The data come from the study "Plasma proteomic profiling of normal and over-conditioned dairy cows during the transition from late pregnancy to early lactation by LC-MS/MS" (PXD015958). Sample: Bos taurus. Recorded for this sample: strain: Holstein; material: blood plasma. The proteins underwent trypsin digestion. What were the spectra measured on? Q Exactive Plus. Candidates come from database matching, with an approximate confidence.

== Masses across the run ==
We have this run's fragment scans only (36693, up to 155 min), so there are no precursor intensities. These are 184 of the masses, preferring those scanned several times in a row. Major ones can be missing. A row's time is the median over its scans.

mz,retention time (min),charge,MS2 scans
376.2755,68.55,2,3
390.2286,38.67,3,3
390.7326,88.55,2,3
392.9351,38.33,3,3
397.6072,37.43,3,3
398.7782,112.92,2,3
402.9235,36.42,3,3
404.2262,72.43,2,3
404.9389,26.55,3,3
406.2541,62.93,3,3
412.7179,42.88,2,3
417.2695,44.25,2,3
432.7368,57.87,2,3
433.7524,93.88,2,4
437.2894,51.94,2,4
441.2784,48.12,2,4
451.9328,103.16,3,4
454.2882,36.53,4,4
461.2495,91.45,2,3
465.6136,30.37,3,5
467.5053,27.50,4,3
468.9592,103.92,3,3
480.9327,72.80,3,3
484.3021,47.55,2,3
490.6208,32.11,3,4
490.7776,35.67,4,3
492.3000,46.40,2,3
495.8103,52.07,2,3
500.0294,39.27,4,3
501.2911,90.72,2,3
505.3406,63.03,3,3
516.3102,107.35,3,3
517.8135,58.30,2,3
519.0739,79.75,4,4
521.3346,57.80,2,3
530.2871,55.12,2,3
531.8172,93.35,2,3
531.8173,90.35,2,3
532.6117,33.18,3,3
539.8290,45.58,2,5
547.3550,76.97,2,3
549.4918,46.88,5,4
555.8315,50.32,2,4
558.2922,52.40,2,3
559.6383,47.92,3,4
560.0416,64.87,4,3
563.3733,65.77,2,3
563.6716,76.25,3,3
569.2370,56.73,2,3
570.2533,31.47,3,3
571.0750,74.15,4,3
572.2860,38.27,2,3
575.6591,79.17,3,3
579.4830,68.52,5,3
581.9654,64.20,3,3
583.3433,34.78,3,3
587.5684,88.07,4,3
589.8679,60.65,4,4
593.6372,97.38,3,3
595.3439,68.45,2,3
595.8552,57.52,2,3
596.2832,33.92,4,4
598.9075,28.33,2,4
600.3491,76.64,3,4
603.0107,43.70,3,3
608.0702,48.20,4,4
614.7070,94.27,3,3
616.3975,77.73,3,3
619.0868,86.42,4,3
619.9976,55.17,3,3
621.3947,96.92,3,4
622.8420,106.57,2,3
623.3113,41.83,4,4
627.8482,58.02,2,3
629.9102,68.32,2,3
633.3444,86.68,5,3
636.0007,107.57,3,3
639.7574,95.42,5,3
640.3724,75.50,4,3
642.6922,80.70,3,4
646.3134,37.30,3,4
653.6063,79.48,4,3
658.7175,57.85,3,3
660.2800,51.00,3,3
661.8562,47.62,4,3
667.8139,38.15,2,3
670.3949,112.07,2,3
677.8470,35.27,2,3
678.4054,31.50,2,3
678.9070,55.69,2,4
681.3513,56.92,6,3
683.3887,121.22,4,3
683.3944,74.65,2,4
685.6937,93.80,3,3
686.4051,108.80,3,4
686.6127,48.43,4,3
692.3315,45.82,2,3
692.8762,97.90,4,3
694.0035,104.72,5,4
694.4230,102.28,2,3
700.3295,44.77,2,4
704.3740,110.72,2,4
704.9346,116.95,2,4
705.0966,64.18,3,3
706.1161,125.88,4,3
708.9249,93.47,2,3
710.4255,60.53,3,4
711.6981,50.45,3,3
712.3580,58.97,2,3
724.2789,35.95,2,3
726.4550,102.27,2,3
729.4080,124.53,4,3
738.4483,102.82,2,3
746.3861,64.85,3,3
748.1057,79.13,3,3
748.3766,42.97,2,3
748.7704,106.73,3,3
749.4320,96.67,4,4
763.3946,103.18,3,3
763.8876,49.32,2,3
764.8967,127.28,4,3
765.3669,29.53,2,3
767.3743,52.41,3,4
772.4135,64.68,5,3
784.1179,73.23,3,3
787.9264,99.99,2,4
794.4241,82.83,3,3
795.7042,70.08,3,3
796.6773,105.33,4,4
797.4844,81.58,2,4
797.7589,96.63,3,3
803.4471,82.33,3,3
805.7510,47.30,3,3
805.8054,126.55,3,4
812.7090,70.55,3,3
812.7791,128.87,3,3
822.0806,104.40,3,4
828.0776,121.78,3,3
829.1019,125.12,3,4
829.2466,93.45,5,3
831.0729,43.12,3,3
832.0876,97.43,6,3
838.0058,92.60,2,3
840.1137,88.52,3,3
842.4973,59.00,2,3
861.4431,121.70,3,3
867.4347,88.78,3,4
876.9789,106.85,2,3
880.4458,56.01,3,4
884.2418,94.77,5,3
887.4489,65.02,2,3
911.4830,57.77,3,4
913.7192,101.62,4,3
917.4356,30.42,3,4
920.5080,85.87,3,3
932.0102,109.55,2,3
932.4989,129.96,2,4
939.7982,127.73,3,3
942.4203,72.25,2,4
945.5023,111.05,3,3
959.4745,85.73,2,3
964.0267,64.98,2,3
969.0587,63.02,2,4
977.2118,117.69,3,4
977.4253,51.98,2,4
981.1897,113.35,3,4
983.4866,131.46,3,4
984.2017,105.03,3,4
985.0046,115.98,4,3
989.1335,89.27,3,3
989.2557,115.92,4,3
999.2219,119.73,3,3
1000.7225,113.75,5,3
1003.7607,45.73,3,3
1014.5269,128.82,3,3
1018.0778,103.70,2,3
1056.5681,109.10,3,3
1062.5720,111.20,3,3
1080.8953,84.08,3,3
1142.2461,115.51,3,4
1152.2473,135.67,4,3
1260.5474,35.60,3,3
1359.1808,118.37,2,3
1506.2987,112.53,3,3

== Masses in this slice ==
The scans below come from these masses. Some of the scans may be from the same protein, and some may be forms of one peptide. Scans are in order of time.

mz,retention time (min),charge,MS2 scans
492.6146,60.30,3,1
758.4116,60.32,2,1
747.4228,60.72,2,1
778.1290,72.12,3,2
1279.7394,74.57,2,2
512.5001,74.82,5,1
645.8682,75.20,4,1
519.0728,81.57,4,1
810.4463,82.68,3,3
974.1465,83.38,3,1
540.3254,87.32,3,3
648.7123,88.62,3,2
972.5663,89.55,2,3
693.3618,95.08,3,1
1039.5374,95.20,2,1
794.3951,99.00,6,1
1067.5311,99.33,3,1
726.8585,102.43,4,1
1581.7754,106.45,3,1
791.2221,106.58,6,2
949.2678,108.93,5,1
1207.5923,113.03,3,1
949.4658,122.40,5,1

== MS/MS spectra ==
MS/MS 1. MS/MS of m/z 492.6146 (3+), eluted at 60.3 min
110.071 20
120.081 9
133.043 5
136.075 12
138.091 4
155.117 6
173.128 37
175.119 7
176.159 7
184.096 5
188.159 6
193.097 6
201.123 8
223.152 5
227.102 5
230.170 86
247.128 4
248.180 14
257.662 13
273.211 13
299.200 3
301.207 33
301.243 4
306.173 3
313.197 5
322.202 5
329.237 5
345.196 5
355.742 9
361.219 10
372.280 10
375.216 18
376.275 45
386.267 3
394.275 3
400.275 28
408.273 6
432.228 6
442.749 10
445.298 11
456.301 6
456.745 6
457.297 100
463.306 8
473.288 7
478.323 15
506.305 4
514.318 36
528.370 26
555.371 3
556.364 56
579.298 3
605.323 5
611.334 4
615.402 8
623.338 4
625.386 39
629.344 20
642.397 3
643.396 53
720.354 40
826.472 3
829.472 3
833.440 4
Assignment: unassigned

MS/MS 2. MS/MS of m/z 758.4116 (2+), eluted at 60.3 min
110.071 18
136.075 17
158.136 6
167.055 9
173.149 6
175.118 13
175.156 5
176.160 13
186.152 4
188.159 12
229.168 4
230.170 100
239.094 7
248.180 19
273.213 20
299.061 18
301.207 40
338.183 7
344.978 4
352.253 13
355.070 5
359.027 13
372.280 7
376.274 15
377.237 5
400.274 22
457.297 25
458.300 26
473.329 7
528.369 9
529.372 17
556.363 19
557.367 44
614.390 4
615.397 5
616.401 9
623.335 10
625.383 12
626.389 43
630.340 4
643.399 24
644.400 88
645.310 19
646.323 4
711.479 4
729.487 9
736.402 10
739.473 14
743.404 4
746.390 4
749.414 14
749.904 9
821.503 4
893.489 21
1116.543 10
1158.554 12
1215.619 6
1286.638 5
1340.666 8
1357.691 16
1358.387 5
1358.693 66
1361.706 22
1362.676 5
Assignment: [TMT6plex]-AVGVSIDC[Carbamidomethyl]SK[TMT6plex], carrying a sodium ion in place of a proton (+21.982 Da) at an undetermined site - 90%
Protein: Ig-like domain-containing protein (A0AAA9T0J6)
Fragment assignments:
376.274: y1+
623.335: y3+
1116.543: y8+
1215.619: y9+
301.207: b1+
400.274: b2+
457.297: b3+
556.363: b4+
643.399: b5+
893.489: b7+
625.383: b5-H2O+
273.213: a1+
372.280: a2+
528.369: a4+
615.397: a5+
749.414: parent-H2O++
749.904: parent-NH3++
230.170: whole tag

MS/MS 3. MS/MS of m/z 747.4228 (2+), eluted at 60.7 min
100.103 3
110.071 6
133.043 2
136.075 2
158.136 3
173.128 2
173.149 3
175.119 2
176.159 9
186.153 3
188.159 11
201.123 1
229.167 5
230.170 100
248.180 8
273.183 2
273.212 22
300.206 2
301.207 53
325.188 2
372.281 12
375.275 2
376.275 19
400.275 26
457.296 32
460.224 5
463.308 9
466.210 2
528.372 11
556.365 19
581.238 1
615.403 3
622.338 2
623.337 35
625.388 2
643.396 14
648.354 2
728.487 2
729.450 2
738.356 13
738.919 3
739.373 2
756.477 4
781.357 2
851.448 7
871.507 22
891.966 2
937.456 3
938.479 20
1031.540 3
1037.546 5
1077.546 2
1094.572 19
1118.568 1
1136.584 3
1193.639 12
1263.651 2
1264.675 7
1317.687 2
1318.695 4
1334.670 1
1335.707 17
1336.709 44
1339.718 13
Relative to scan 2, the neutral mass is about 21.98 Da lighter. The peaks in common include that scan's b1+, b2+, b3+, b4+, b5+, y1+ and y3+. Shifted by that mass: that scan's b7+ to 871.507, y8+ to 1094.572, y9+ to 1193.639.
Assignment: [TMT6plex]-AVGVSIDC[Carbamidomethyl]SK[TMT6plex] - 99%
Protein: Ig-like domain-containing protein (A0AAA9T0J6)
Fragment assignments:
376.275: y1+
463.308: y2+
623.337: y3+
851.448: y5+
938.479: y6+
1037.546: y7+
1094.572: y8+
1193.639: y9+
301.207: b1+
400.275: b2+
457.296: b3+
556.365: b4+
643.396: b5+
756.477: b6+
871.507: b7+
1031.540: b8+
1118.568: b9+
1077.546: y8-NH3+
625.388: b5-H2O+
273.212: a1+
372.281: a2+
528.372: a4+
615.403: a5+
728.487: a6+
173.128: int(SI-CO)
201.123: int(SI)
133.043: immonium C(cam)
230.170: whole tag

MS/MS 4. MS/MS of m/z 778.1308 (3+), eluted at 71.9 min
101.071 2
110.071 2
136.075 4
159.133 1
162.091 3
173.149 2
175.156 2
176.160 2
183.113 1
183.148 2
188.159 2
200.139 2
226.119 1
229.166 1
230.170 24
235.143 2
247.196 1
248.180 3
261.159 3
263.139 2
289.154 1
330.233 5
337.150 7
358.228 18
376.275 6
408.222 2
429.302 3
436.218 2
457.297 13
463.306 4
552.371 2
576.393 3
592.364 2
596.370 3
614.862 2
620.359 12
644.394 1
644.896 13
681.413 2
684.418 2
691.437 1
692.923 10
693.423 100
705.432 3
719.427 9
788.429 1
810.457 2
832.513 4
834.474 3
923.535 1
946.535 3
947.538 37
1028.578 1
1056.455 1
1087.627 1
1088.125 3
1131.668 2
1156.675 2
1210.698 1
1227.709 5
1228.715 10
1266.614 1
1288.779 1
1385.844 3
Assignment: [TMT6plex]-QVYVLDPPK[TMT6plex]EELSK[TMT6plex] - 99%
Protein: Ig-like domain-containing protein (A0AAA9T0J6)
Fragment assignments:
376.275: y1+
463.306: y2+
576.393: y3+
705.432: y4+
834.474: y5+
596.370: y6++
1288.779: y7+
644.896: y7++
1385.844: y8+
693.423: y8++
358.228: b1+
457.297: b2+
620.359: b3+
719.427: b4+
832.513: b5+
947.538: b6+
684.418: y8-H2O++
330.233: a1+
429.302: a2+
592.364: a3+
691.437: a4+
235.143: int(VY-CO)
263.139: int(VY)
552.371: int(PPK[TMT6plex])
681.413: int(PPK[TMT6plex]E)
810.457: int(PPK[TMT6plex]EE)
923.535: int(PPK[TMT6plex]EEL)
101.071: immonium Q
136.075: immonium Y
230.170: whole tag

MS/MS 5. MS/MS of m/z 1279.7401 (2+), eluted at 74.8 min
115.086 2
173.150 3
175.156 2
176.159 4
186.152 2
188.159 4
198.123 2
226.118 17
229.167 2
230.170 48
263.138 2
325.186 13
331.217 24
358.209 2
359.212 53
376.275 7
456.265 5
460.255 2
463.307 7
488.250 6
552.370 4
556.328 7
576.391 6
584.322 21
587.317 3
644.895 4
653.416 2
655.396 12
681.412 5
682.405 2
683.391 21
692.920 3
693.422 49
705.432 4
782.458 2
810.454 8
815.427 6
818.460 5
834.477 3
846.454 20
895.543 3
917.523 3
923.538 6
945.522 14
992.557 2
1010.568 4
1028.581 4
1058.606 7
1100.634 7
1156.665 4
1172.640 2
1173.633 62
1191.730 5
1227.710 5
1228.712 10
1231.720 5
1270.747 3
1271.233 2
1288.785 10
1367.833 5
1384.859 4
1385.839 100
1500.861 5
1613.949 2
Against scan 4, the neutral mass is about 226.10 Da heavier. Recurring here: scan 4's y1+, y2+, y3+, y4+, y5+, y7+, y8+ and y8++. Moved by the same mass: scan 4's b1+ to 584.322 (b3+ here), b2+ to 683.391 (b4+ here), b3+ to 846.454 (b5+ here), b4+ to 945.522 (b6+ here), b5+ to 1058.606 (b7+ here).
Assignment: [TMT6plex]-EPQVYVLDPPK[TMT6plex]EELSK[TMT6plex] - 99%
Protein: Ig-like domain-containing protein (A0AAA9T0J6)
Fragment assignments:
376.275: y1+
463.307: y2+
576.391: y3+
705.432: y4+
834.477: y5+
1191.730: y6+
1288.785: y7+
1385.839: y8+
693.422: y8++
1500.861: y9+
1613.949: y10+
1100.634: y15++
359.212: b1+
456.265: b2+
584.322: b3+
683.391: b4+
846.454: b5+
945.522: b6+
1058.606: b7+
1173.633: b8+
1367.833: y8-H2O+
331.217: a1+
556.328: a3+
655.396: a4+
818.460: a5+
917.523: a6+
1271.233: parent-NH3++
198.123: int(PQ-CO)
226.118: int(PQ)
263.138: int(VY)
325.186: int(PQV)
488.250: int(PQVY)
552.370: int(PPK[TMT6plex])
587.317: int(PQVYV)
681.412: int(PPK[TMT6plex]E)
810.454: int(PPK[TMT6plex]EE)
923.538: int(PPK[TMT6plex]EEL)
230.170: whole tag

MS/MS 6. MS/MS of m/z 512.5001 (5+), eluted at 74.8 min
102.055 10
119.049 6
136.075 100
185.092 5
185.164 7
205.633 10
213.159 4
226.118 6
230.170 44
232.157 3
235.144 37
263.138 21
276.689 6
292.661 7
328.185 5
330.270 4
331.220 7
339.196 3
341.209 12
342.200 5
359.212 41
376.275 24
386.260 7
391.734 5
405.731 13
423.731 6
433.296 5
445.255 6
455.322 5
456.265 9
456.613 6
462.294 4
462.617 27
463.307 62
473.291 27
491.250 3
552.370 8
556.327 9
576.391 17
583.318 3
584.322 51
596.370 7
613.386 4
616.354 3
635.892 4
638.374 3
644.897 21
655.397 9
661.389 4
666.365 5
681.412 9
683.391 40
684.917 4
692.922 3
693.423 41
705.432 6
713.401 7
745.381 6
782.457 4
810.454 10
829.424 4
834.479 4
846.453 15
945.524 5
The same neutral mass as scan 5, in a different charge state and at about the same time. Recurring here: that scan's b5+, b6+, y1+, y2+, y3+, y4+, y5+ and y8++.
Assignment: [TMT6plex]-EPQVYVLDPPK[TMT6plex]EELSK[TMT6plex] - 99%
Protein: Ig-like domain-containing protein (A0AAA9T0J6)
Fragment assignments:
376.275: y1+
463.307: y2+
232.157: y2++
576.391: y3+
705.432: y4+
834.479: y5+
596.370: y6++
644.897: y7++
693.423: y8++
462.617: y8+++
359.212: b1+
456.265: b2+
584.322: b3+
683.391: b4+
846.453: b5+
945.524: b6+
635.892: y7-H2O++
666.365: b4-NH3+
829.424: b5-NH3+
331.220: a1+
556.327: a3+
655.397: a4+
185.164: int(VL-CO)
213.159: int(VL)
226.118: int(PQ)
235.144: int(VY-CO)
263.138: int(VY)
328.185: int(VLD)
491.250: int(YVLD)
552.370: int(PPK[TMT6plex])
681.412: int(PPK[TMT6plex]E)
713.401: int(PK[TMT6plex]EE)
810.454: int(PPK[TMT6plex]EE)
102.055: immonium E
136.075: immonium Y
230.170: whole tag

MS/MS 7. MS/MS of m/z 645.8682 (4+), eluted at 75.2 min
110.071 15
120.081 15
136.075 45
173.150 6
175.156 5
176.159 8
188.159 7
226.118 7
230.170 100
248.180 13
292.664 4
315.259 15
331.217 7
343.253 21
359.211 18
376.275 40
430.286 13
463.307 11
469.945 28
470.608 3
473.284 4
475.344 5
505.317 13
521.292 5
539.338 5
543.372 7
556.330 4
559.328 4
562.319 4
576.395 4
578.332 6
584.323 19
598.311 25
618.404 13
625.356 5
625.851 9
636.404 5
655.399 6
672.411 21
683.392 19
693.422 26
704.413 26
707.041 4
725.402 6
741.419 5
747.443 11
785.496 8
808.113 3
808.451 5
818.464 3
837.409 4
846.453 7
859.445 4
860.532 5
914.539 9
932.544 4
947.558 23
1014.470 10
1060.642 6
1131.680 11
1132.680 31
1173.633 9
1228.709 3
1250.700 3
Compared with scan 5, this peptide measures about 21.98 Da heavier. Shared peaks include that scan's b1+, b3+, b4+, b5+, b8+, y1+, y2+ and y3+. Shifted by that mass, divided by the ion's charge: scan 5's y8++ to 704.413.
Assignment: [TMT6plex]-EPQVYVLDPPK[TMT6plex]EELSK[TMT6plex] + a sodium ion in place of a proton (+21.982 Da) (site open) - 90%
Protein: Ig-like domain-containing protein (A0AAA9T0J6)
Fragment assignments:
376.275: y1+
463.307: y2+
576.395: y3+
704.413: y8++
469.945: y8+++
818.464: y10++
741.419: y15+++
359.211: b1+
584.323: b3+
683.392: b4+
846.453: b5+
1173.633: b8+
331.217: a1+
556.330: a3+
655.399: a4+
136.075: immonium Y
230.170: whole tag

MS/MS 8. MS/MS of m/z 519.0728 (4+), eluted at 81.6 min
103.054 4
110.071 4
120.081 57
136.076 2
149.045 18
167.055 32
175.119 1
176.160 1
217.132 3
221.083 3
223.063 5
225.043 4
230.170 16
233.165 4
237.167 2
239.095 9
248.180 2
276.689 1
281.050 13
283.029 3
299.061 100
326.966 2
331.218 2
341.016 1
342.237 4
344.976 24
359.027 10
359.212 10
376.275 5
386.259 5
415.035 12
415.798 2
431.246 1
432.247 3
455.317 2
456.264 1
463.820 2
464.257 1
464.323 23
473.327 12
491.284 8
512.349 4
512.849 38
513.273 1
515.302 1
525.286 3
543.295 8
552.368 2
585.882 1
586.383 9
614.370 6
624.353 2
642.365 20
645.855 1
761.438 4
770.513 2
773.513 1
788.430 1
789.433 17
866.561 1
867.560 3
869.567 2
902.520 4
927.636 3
Assignment: [TMT6plex]-EPSVFIFPPK[TMT6plex]PK[TMT6plex] - 99%
Protein: Ig-like domain-containing protein (A0AAA9T0J6)
Fragment assignments:
376.275: y1+
473.327: y2+
237.167: y2++
415.798: y3++
927.636: y4+
464.323: y4++
512.849: y5++
342.237: y5+++
586.383: y6++
359.212: b1+
456.264: b2+
543.295: b3+
642.365: b4+
789.433: b5+
902.520: b6+
455.317: y2-H2O+
525.286: b3-H2O+
624.353: b4-H2O+
331.218: a1+
515.302: a3+
614.370: a4+
761.438: a5+
552.368: int(PPK[TMT6plex])
120.081: immonium F
230.170: whole tag

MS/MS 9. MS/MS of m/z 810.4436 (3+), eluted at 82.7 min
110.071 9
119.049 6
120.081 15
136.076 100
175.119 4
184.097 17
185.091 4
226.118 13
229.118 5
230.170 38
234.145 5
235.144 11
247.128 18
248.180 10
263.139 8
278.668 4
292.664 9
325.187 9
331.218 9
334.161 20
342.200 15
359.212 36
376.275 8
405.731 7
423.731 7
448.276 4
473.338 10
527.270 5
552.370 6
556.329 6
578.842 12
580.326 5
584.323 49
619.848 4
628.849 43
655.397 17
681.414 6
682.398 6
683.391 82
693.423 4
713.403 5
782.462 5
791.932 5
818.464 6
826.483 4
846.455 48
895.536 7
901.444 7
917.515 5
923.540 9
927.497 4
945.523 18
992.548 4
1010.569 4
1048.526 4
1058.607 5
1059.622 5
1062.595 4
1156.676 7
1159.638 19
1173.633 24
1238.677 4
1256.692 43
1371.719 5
Assignment: [TMT6plex]-EPQVYVLDPPK[Succinyl]EELSK[TMT6plex] - 30%
Protein: Ig-like domain-containing protein (A0AAA9T0J6), if the peptide is right
Fragment assignments:
376.275: y1+
1062.595: y6+
1159.638: y7+
580.326: y7++
1256.692: y8+
628.849: y8++
1371.719: y9+
359.212: b1+
584.323: b3+
683.391: b4+
846.455: b5+
945.523: b6+
1058.607: b7+
1173.633: b8+
1238.677: y8-H2O+
619.848: y8-H2O++
331.218: a1+
556.329: a3+
655.397: a4+
818.464: a5+
226.118: int(PQ)
229.118: int(LD)
235.144: int(VY-CO)
263.139: int(VY)
325.187: int(PQV)
136.076: immonium Y
230.170: whole tag

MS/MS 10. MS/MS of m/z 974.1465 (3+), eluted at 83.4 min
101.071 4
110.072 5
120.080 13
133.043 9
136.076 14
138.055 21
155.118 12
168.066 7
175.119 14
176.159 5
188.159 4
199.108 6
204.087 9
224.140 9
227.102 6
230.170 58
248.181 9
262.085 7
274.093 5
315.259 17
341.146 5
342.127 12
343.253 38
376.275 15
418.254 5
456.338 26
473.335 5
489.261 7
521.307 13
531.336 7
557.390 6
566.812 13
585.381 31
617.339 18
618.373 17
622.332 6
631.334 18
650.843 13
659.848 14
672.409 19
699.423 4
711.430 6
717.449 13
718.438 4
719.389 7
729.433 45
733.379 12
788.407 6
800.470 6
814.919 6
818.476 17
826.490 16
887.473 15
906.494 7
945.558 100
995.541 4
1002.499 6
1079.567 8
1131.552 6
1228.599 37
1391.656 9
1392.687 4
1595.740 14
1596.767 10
Assignment: [TMT6plex]-STLSVTC[Carbamidomethyl]M[Oxidation]VTGFYPEDVAVEWQR - 90%
Protein: Ig-like domain-containing protein (A0AAA9T0J6)
Fragment assignments:
175.119: y1+
489.261: y3+
788.407: y6+
887.473: y7+
1002.499: y8+
1131.552: y9+
1228.599: y10+
1391.656: y11+
1595.740: y13+
418.254: b2+
531.336: b3+
618.373: b4+
717.449: b5+
818.476: b6+
699.423: b5-H2O+
800.470: b6-H2O+
101.071: immonium Q
120.080: immonium F
133.043: immonium C(cam)
136.076: immonium Y
230.170: whole tag

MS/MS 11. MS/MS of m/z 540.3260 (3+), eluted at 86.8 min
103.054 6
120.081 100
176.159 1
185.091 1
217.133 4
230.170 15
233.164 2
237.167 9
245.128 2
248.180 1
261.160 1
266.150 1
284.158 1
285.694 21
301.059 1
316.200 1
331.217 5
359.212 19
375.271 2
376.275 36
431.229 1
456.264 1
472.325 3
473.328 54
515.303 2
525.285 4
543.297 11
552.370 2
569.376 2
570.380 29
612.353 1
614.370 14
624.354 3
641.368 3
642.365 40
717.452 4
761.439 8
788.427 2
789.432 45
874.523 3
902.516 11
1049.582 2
Relative to scan 8, this peptide measures about 454.31 Da lighter. Shared peaks include scan 8's b2+, b3+, b4+, b5+, b6+, y1+, y2+ and y2++. Shifted by that mass, divided by the ion's charge: that scan's y5++ to 285.694 (y3++ here).
Assignment: [TMT6plex]-EPSVFIFPPK[TMT6plex] - 99%
Protein: Ig-like domain-containing protein (A0AAA9T0J6)
Fragment assignments:
376.275: y1+
473.328: y2+
237.167: y2++
570.380: y3+
285.694: y3++
717.452: y4+
359.212: b1+
456.264: b2+
543.297: b3+
642.365: b4+
789.432: b5+
902.516: b6+
1049.582: b7+
552.370: y3-H2O+
525.285: b3-H2O+
624.354: b4-H2O+
331.217: a1+
515.303: a3+
614.370: a4+
761.439: a5+
874.523: a6+
185.091: int(PS)
217.133: int(FP-CO)
233.164: int(FI-CO)
245.128: int(FP)
261.160: int(FI)
266.150: int(PSV-H2O)
284.158: int(PSV)
431.229: int(PSVF)
120.081: immonium F
230.170: whole tag

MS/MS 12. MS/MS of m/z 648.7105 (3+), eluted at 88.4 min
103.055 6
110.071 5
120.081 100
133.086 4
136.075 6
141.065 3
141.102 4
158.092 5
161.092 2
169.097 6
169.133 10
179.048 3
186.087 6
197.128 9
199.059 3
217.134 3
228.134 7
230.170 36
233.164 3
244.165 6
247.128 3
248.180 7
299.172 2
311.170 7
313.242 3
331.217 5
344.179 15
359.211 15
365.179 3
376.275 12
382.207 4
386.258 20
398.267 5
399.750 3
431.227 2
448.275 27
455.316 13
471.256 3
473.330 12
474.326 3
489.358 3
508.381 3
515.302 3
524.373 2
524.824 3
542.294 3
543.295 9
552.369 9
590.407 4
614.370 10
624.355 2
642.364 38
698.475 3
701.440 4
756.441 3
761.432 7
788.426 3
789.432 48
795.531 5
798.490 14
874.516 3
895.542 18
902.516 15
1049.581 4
Relative to scan 8, the neutral mass is about 129.15 Da lighter. Shared peaks include scan 8's b1+, b3+, b4+, b5+, b6+, y1+ and y2+. Shifted by that mass, divided by the ion's charge: scan 8's y4+ to 798.490, y4++ to 399.750, y5++ to 448.275.
Assignment: [TMT6plex]-EPSVFIFPPK[Succinyl]PK[TMT6plex] - 90%
Protein: Ig-like domain-containing protein (A0AAA9T0J6)
Fragment assignments:
376.275: y1+
473.330: y2+
701.440: y3+
798.490: y4+
399.750: y4++
895.542: y5+
448.275: y5++
359.211: b1+
543.295: b3+
642.364: b4+
789.432: b5+
902.516: b6+
1049.581: b7+
455.316: y2-H2O+
624.355: b4-H2O+
331.217: a1+
515.302: a3+
614.370: a4+
761.432: a5+
874.516: a6+
431.227: int(PSVF)
120.081: immonium F
230.170: whole tag

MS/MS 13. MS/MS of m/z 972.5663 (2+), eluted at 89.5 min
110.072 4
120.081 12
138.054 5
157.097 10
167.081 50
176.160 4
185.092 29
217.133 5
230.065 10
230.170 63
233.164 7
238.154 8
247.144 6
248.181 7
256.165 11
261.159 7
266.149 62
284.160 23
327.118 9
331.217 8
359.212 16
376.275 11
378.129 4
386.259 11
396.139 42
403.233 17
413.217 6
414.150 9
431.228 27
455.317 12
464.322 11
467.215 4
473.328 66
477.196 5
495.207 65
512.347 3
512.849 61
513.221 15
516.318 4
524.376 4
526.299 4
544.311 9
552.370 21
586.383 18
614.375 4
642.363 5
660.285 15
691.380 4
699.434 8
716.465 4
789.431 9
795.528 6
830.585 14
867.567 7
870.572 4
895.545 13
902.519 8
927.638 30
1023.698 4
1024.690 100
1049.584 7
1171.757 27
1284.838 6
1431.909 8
Assignment: no peptide assigned

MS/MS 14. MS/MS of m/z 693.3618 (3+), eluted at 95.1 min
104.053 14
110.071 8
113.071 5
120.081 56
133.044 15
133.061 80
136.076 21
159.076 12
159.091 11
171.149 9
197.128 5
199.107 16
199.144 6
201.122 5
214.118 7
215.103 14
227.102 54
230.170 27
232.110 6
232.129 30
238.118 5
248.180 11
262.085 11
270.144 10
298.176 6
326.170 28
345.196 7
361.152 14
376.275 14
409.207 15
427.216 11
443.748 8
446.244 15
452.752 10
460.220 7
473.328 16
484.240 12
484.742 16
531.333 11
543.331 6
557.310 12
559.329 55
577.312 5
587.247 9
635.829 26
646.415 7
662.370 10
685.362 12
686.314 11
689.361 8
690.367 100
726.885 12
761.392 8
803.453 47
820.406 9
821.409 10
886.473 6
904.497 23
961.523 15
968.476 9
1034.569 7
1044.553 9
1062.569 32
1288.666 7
Assignment: [TMT6plex]-DTLMITGTPEVTC[Carbamidomethyl]VVVN - 99%
Protein: Ig-like domain-containing protein (A0AAA9T0J6)
Fragment assignments:
133.061: y1+
232.129: y2+
345.196: b1+
446.244: b2+
559.329: b3+
690.367: b4+
803.453: b5+
904.497: b6+
961.523: b7+
1062.569: b8+
1288.666: b10+
214.118: y2-H2O+
215.103: y2-NH3+
1044.553: b8-H2O+
531.333: a3+
662.370: a4+
1034.569: a8+
159.076: int(TG)
171.149: int(VV-CO)
199.107: int(TP)
199.144: int(VV)
201.122: int(VT)
227.102: int(PE)
262.085: int(TC[Carbamidomethyl])
326.170: int(PEV)
361.152: int(VTC[Carbamidomethyl])
427.216: int(TPEV)
460.220: int(VTC[Carbamidomethyl]V)
587.247: int(PEVTC[Carbamidomethyl])
686.314: int(PEVTC[Carbamidomethyl]V)
104.053: immonium M
133.044: immonium C(cam)
230.170: whole tag

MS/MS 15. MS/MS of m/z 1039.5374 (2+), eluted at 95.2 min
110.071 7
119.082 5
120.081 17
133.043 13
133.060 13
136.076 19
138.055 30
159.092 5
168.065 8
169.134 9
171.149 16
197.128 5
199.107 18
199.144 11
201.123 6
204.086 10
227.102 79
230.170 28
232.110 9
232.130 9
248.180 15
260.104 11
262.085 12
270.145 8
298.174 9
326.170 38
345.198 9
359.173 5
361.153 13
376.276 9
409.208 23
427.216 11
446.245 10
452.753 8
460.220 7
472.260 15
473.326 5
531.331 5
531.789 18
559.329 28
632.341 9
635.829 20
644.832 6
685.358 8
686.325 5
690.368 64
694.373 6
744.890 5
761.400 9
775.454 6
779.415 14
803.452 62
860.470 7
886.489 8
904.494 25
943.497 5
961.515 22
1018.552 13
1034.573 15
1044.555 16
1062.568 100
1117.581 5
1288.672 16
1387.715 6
Same neutral mass as scan 14, at another charge and at about the same time. Shared peaks include that scan's b4+, b5+, b6+, b7+, b8+, b10+, y1+ and y2+.
Assignment: [TMT6plex]-DTLMITGTPEVTC[Carbamidomethyl]VVVN - 99%
Protein: Ig-like domain-containing protein (A0AAA9T0J6)
Fragment assignments:
133.060: y1+
232.130: y2+
345.198: b1+
446.245: b2+
559.329: b3+
690.368: b4+
803.452: b5+
904.494: b6+
961.515: b7+
1062.568: b8+
1288.672: b10+
1387.715: b11+
886.489: b6-H2O+
943.497: b7-H2O+
1044.555: b8-H2O+
531.331: a3+
775.454: a5+
1034.573: a8+
326.170: int(PEV)
359.173: int(C[Carbamidomethyl]VV)
361.153: int(VTC[Carbamidomethyl])
427.216: int(TPEV)
460.220: int(VTC[Carbamidomethyl]V)
133.043: immonium C(cam)
230.170: whole tag

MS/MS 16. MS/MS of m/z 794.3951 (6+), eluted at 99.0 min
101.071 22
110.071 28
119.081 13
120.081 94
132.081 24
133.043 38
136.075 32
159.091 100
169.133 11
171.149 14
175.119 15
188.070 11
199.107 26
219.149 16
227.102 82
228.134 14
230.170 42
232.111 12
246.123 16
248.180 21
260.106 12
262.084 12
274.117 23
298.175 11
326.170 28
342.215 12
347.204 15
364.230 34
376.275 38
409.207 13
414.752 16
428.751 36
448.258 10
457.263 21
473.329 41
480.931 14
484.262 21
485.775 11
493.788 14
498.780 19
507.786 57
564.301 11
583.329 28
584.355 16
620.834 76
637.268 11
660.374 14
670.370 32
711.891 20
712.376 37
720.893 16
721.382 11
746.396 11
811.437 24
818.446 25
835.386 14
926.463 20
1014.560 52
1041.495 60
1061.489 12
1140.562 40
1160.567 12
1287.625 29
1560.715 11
Assignment: [TMT6plex]-DTLM[Oxidation]ITGTPEVTC[Carbamidomethyl]VVVNVGHDNPEVQFSWFVDDVEVHTAR with an M+3 precursor - 65%; else [TMT6plex]-DTLMITGTPEVTC[Carbamidomethyl]VVVNVGH[Oxidation]DNPEVQFSWFVDDVEVHTAR with an M+3 precursor - 5%
Protein: Ig-like domain-containing protein (A0AAA9T0J6), if the peptide is right
Fragment assignments (first sequence):
175.119: y1+
347.204: y3+
484.262: y4+
583.329: y5+
712.376: y6+
811.437: y7+
926.463: y8+
1041.495: y9+
1140.562: y10+
1287.625: y11+
1014.560: b8-CH4SO+
326.170: int(PEV)
101.071: immonium Q
110.071: immonium H
120.081: immonium F
133.043: immonium C(cam)
159.091: immonium W
230.170: whole tag

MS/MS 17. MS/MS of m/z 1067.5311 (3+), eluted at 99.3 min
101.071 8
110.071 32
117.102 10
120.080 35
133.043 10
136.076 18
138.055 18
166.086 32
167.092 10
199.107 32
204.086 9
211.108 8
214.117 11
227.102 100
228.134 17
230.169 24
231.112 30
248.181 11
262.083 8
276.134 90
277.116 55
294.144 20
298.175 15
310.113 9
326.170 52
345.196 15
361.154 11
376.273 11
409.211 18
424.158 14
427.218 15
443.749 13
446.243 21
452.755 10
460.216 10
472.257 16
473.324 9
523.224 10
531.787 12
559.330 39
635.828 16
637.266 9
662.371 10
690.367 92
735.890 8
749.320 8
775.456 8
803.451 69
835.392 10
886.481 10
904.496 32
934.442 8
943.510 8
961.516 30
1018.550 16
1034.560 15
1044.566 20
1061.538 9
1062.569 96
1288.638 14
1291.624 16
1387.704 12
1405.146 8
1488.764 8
Compared with scan 14, the neutral mass is about 1122.51 Da heavier. Recurring here: scan 14's b1+, b2+, b3+, b4+, b5+, b6+, b7+ and b8+.
Assignment: [TMT6plex]-DTLMITGTPEVTC[Carbamidomethyl]VVVNVGHDNPEVQF - 90%
Protein: Ig-like domain-containing protein (A0AAA9T0J6)
Fragment assignments:
166.086: y1+
294.144: y2+
345.196: b1+
446.243: b2+
559.330: b3+
690.367: b4+
803.451: b5+
904.496: b6+
961.516: b7+
1062.569: b8+
1488.764: b12+
1291.624: b22++
276.134: y2-H2O+
277.116: y2-NH3+
886.481: b6-H2O+
943.510: b7-H2O+
1044.566: b8-H2O+
662.371: a4+
775.456: a5+
1061.538: parent-H2O+++
199.107: int(TP)
214.117: int(VN)
227.102: int(PE)
228.134: int(VQ)
262.083: int(TC[Carbamidomethyl])
310.113: int(GHD)
326.170: int(PEV)
361.154: int(VTC[Carbamidomethyl])
424.158: int(GHDN)
427.218: int(TPEV)
101.071: immonium Q
110.071: immonium H
120.080: immonium F
133.043: immonium C(cam)
230.169: whole tag

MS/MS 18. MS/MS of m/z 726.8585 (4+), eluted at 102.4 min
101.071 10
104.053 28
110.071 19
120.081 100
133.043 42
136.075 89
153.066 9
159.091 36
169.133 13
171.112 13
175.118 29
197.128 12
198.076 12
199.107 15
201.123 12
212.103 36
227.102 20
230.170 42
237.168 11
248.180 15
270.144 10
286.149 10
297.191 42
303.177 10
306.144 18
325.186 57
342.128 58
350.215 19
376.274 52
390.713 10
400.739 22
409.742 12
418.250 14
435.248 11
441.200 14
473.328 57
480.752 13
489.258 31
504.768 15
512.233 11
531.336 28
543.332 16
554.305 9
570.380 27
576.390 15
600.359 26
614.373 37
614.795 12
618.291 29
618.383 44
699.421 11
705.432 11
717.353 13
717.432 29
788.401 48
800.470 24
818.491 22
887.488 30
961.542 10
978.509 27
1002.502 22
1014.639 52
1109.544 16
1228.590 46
Relative to scan 10, this peptide measures about 16.01 Da lighter. Recurring here: that scan's b5+, b6+, y1+, y3+, y6+, y7+, y8+ and y10+.
Assignment: [TMT6plex]-STLSVTC[Carbamidomethyl]MVTGFYPEDVAVEWQR - 99%
Protein: Ig-like domain-containing protein (A0AAA9T0J6)
Fragment assignments:
175.118: y1+
303.177: y2+
489.258: y3+
618.291: y4+
788.401: y6+
887.488: y7+
1002.502: y8+
1228.590: y10+
614.795: y10++
418.250: b2+
531.336: b3+
717.432: b5+
818.491: b6+
978.509: b7+
1109.544: b8+
286.149: y2-NH3+
600.359: b4-H2O+
699.421: b5-H2O+
800.470: b6-H2O+
171.112: int(VA)
199.107: int(PE-CO)
201.123: int(LS)
227.102: int(PE)
306.144: int(TGF)
342.128: int(PED)
441.200: int(PEDV)
512.233: int(PEDVA)
101.071: immonium Q
104.053: immonium M
120.081: immonium F
133.043: immonium C(cam)
136.075: immonium Y
159.091: immonium W
230.170: whole tag

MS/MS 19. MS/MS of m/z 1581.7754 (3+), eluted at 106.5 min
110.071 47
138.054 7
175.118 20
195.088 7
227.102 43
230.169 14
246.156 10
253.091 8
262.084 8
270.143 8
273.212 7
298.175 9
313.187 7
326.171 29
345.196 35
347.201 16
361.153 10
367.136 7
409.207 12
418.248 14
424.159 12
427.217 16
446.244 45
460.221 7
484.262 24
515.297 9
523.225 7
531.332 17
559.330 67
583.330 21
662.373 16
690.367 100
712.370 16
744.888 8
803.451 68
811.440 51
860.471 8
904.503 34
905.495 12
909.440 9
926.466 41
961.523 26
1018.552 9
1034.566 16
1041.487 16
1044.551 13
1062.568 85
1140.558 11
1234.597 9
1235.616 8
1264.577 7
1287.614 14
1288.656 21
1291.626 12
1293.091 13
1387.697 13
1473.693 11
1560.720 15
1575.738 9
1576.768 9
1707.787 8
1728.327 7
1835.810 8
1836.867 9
Assignment: [TMT6plex]-DTLMITGTPEVTC[Carbamidomethyl]VVVNVGHDNPEVQFSWFVDDVEVHTAR with an M+1 precursor - 45%; else [TMT6plex]-DTLMITGTPEVTC[Carbamidomethyl]VVVNVGHDNPEVQ[Deamidated]FSWFVDDVEVHTAR - 35%
Protein: Ig-like domain-containing protein (A0AAA9T0J6)
Fragment assignments (first sequence):
175.118: y1+
246.156: y2+
347.201: y3+
484.262: y4+
583.330: y5+
712.370: y6+
811.440: y7+
926.466: y8+
1041.487: y9+
1140.558: y10+
1287.614: y11+
1473.693: y12+
1560.720: y13+
1707.787: y14+
345.196: b1+
446.244: b2+
559.330: b3+
690.367: b4+
803.451: b5+
904.503: b6+
961.523: b7+
1062.568: b8+
1288.656: b10+
1291.626: b22++
1728.327: b29++
909.440: y8-NH3+
1044.551: b8-H2O+
418.248: a2+
531.332: a3+
662.373: a4+
1034.566: a8+
1575.738: parent-NH3+++
195.088: int(GH)
227.102: int(PE)
253.091: int(HD)
262.084: int(TC[Carbamidomethyl])
313.187: int(VVN)
326.171: int(PEV)
361.153: int(VTC[Carbamidomethyl])
367.136: int(HDN)
424.159: int(GHDN)
427.217: int(TPEV)
460.221: int(VTC[Carbamidomethyl]V)
110.071: immonium H
230.169: whole tag

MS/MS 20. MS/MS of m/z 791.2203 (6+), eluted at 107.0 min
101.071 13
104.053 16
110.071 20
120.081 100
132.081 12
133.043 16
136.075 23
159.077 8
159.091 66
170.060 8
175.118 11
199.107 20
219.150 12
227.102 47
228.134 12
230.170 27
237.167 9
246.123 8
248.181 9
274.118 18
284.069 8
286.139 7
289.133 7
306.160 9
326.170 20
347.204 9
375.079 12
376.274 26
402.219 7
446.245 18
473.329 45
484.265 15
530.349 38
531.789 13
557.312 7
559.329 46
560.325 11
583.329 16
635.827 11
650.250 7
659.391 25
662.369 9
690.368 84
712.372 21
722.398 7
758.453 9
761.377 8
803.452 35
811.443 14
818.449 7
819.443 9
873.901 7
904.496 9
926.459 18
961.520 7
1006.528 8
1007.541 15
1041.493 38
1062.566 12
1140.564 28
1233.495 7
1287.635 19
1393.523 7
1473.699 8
Against scan 17, this peptide measures about 1541.71 Da heavier. Shared peaks include scan 17's b2+, b3+, b4+, b5+, b6+, b7+ and b8+.
Assignment: [TMT6plex]-DTLMITGTPEVTC[Carbamidomethyl]VVVNVGHDNPEVQFSWFVDDVEVHTAR - 90%
Protein: Ig-like domain-containing protein (A0AAA9T0J6)
Fragment assignments:
175.118: y1+
347.204: y3+
484.265: y4+
583.329: y5+
712.372: y6+
811.443: y7+
926.459: y8+
1041.493: y9+
1140.564: y10+
1287.635: y11+
1473.699: y12+
446.245: b2+
559.329: b3+
690.368: b4+
803.452: b5+
904.496: b6+
961.520: b7+
1062.566: b8+
662.369: a4+
159.077: int(TG)
199.107: int(TP)
227.102: int(PE)
228.134: int(VQ)
246.123: int(SW-CO)
274.118: int(SW)
326.170: int(PEV)
101.071: immonium Q
104.053: immonium M
110.071: immonium H
120.081: immonium F
133.043: immonium C(cam)
159.091: immonium W
230.170: whole tag

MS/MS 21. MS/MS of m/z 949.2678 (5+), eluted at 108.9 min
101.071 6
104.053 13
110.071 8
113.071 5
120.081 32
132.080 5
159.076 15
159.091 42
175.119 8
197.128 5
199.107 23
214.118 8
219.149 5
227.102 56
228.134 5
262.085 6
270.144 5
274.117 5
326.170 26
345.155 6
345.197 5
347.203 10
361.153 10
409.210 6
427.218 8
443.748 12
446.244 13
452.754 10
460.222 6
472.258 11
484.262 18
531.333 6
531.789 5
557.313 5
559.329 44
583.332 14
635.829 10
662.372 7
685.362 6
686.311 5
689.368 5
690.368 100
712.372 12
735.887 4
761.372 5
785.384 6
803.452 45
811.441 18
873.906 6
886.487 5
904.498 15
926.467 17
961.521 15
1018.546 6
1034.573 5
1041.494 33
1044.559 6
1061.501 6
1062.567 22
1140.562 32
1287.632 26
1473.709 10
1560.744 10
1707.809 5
Same neutral mass as scan 20, at another charge, but 2 min later. Shared peaks include scan 20's y5+, y6+, y7+, y8+, y9+, y10+, y11+ and y12+.
Assignment: [TMT6plex]-DTLMITGTPEVTC[Carbamidomethyl]VVVNVGHDNPEVQFSWFVDDVEVHTAR - 99%
Protein: Ig-like domain-containing protein (A0AAA9T0J6)
Fragment assignments:
175.119: y1+
347.203: y3+
484.262: y4+
583.332: y5+
712.372: y6+
811.441: y7+
926.467: y8+
1041.494: y9+
1140.562: y10+
1287.632: y11+
1473.709: y12+
1560.744: y13+
1707.809: y14+
345.197: b1+
446.244: b2+
559.329: b3+
690.368: b4+
803.452: b5+
904.498: b6+
961.521: b7+
1062.567: b8+
886.487: b6-H2O+
1044.559: b8-H2O+
531.333: a3+
662.372: a4+
1034.573: a8+
159.076: int(TG)
199.107: int(TP)
214.118: int(VN)
227.102: int(PE)
228.134: int(VQ)
262.085: int(TC[Carbamidomethyl])
274.117: int(SW)
326.170: int(PEV)
361.153: int(VTC[Carbamidomethyl])
427.218: int(TPEV)
460.222: int(VTC[Carbamidomethyl]V)
101.071: immonium Q
104.053: immonium M
110.071: immonium H
120.081: immonium F
159.091: immonium W

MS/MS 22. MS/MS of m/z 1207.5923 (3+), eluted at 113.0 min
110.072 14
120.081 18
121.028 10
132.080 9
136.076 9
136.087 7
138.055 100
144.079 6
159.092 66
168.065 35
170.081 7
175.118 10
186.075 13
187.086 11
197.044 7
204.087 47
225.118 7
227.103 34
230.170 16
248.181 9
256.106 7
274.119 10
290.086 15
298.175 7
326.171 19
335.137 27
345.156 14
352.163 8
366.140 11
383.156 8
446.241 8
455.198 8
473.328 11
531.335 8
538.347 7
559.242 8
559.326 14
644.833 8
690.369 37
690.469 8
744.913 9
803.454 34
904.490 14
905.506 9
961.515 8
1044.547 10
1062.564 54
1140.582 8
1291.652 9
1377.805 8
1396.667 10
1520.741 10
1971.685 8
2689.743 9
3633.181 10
Compared with scan 17, this peptide measures about 420.18 Da heavier. Recurring here: scan 17's b2+, b3+, b4+, b5+, b6+, b7+, b8+ and b22++.
Assignment: [TMT6plex]-DTLMITGTPEVTC[Carbamidomethyl]VVVNVGHDNPEVQFSWF - 90%
Protein: Ig-like domain-containing protein (A0AAA9T0J6)
Fragment assignments:
352.163: y2+
446.241: b2+
559.326: b3+
690.369: b4+
803.454: b5+
904.490: b6+
961.515: b7+
1062.564: b8+
1291.652: b22++
1044.547: b8-H2O+
531.335: a3+
326.171: int(PEV)
110.072: immonium H
120.081: immonium F
159.092: immonium W
230.170: whole tag

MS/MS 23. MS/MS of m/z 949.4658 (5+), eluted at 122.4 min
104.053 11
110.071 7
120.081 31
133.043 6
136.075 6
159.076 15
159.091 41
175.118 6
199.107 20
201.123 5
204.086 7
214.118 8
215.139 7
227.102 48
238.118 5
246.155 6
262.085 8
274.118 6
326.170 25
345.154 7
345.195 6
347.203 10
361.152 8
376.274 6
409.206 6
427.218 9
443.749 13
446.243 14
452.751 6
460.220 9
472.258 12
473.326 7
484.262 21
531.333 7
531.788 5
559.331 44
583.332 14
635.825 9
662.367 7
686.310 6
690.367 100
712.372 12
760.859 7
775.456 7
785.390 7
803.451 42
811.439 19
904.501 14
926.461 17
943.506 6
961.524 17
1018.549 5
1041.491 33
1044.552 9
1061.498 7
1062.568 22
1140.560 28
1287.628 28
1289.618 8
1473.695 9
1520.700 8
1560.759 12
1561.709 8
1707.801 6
Assignment: [TMT6plex]-DTLMITGTPEVTC[Carbamidomethyl]VVVNVGHDNPEVQFSWFVDDVEVHTAR with an M+1 precursor - 45%; else [TMT6plex]-DTLMITGTPEVTC[Carbamidomethyl]VVVN[Deamidated]VGHDNPEVQFSWFVDDVEVHTAR - 25%; else [TMT6plex]-DTLMITGTPEVTC[Carbamidomethyl]VVVNVGHDN[Deamidated]PEVQFSWFVDDVEVHTAR - 15%
Protein: Ig-like domain-containing protein (A0AAA9T0J6)
Fragment assignments (first sequence):
175.118: y1+
246.155: y2+
347.203: y3+
484.262: y4+
583.332: y5+
712.372: y6+
811.439: y7+
926.461: y8+
1041.491: y9+
1140.560: y10+
1287.628: y11+
1473.695: y12+
1707.801: y14+
345.195: b1+
446.243: b2+
559.331: b3+
690.367: b4+
803.451: b5+
904.501: b6+
961.524: b7+
1062.568: b8+
943.506: b7-H2O+
1044.552: b8-H2O+
531.333: a3+
775.456: a5+
159.076: int(TG)
199.107: int(TP)
201.123: int(VT)
214.118: int(VN)
215.139: int(TL)
227.102: int(PE)
262.085: int(TC[Carbamidomethyl])
274.118: int(SW)
326.170: int(PEV)
361.152: int(VTC[Carbamidomethyl])
427.218: int(TPEV)
460.220: int(VTC[Carbamidomethyl]V)
104.053: immonium M
110.071: immonium H
120.081: immonium F
133.043: immonium C(cam)
159.091: immonium W

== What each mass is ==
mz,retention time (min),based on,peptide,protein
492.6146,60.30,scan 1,unknown,-
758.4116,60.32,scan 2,"[TMT6plex]-AVGVSIDC[Carbamidomethyl]SK[TMT6plex], carrying a sodium ion in place of a proton (+21.982 Da) at an undetermined site",Ig-like domain-containing protein (A0AAA9T0J6)
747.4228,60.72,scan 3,[TMT6plex]-AVGVSIDC[Carbamidomethyl]SK[TMT6plex],Ig-like domain-containing protein (A0AAA9T0J6)
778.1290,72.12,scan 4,[TMT6plex]-QVYVLDPPK[TMT6plex]EELSK[TMT6plex],Ig-like domain-containing protein (A0AAA9T0J6)
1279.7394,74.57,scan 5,[TMT6plex]-EPQVYVLDPPK[TMT6plex]EELSK[TMT6plex],Ig-like domain-containing protein (A0AAA9T0J6)
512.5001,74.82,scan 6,[TMT6plex]-EPQVYVLDPPK[TMT6plex]EELSK[TMT6plex],Ig-like domain-containing protein (A0AAA9T0J6)
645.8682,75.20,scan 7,[TMT6plex]-EPQVYVLDPPK[TMT6plex]EELSK[TMT6plex] with a sodium ion in place of a proton (+21.982 Da); the site is not settled,Ig-like domain-containing protein (A0AAA9T0J6)
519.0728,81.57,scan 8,[TMT6plex]-EPSVFIFPPK[TMT6plex]PK[TMT6plex],Ig-like domain-containing protein (A0AAA9T0J6)
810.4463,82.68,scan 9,[TMT6plex]-EPQVYVLDPPK[Succinyl]EELSK[TMT6plex] (only a guess),"Ig-like domain-containing protein (A0AAA9T0J6), if the peptide is right"
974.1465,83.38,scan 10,[TMT6plex]-STLSVTC[Carbamidomethyl]M[Oxidation]VTGFYPEDVAVEWQR,Ig-like domain-containing protein (A0AAA9T0J6)
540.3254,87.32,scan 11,[TMT6plex]-EPSVFIFPPK[TMT6plex],Ig-like domain-containing protein (A0AAA9T0J6)
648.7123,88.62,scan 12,[TMT6plex]-EPSVFIFPPK[Succinyl]PK[TMT6plex],Ig-like domain-containing protein (A0AAA9T0J6)
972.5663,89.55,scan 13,unknown,-
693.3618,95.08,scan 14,[TMT6plex]-DTLMITGTPEVTC[Carbamidomethyl]VVVN,Ig-like domain-containing protein (A0AAA9T0J6)
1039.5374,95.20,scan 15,[TMT6plex]-DTLMITGTPEVTC[Carbamidomethyl]VVVN,Ig-like domain-containing protein (A0AAA9T0J6)
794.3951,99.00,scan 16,[TMT6plex]-DTLM[Oxidation]ITGTPEVTC[Carbamidomethyl]VVVNVGHDNPEVQFSWFVDDVEVHTAR with an M+3 precursor (uncertain),"Ig-like domain-containing protein (A0AAA9T0J6), if the peptide is right"
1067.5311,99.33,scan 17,[TMT6plex]-DTLMITGTPEVTC[Carbamidomethyl]VVVNVGHDNPEVQF,Ig-like domain-containing protein (A0AAA9T0J6)
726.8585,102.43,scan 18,[TMT6plex]-STLSVTC[Carbamidomethyl]MVTGFYPEDVAVEWQR,Ig-like domain-containing protein (A0AAA9T0J6)
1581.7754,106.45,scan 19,[TMT6plex]-DTLMITGTPEVTC[Carbamidomethyl]VVVNVGHDNPEVQFSWFVDDVEVHTAR with an M+1 precursor (uncertain),Ig-like domain-containing protein (A0AAA9T0J6)
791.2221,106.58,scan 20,[TMT6plex]-DTLMITGTPEVTC[Carbamidomethyl]VVVNVGHDNPEVQFSWFVDDVEVHTAR,Ig-like domain-containing protein (A0AAA9T0J6)
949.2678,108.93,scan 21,[TMT6plex]-DTLMITGTPEVTC[Carbamidomethyl]VVVNVGHDNPEVQFSWFVDDVEVHTAR,Ig-like domain-containing protein (A0AAA9T0J6)
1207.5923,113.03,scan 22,[TMT6plex]-DTLMITGTPEVTC[Carbamidomethyl]VVVNVGHDNPEVQFSWF,Ig-like domain-containing protein (A0AAA9T0J6)
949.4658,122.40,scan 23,[TMT6plex]-DTLMITGTPEVTC[Carbamidomethyl]VVVNVGHDNPEVQFSWFVDDVEVHTAR with an M+1 precursor (modification uncertain),Ig-like domain-containing protein (A0AAA9T0J6)

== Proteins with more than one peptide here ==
- Scans 2, 3, 4, 5, 6, 7, 8, 10, 11, 12, 14, 15, 17, 18, 19, 20, 21, 22 and 23: 10 peptides of Ig-like domain-containing protein (A0AAA9T0J6). These scans cover residues 64-73, 82-133 and 190-228 of its 364 residues. Scans 9 and 16 may belong here too.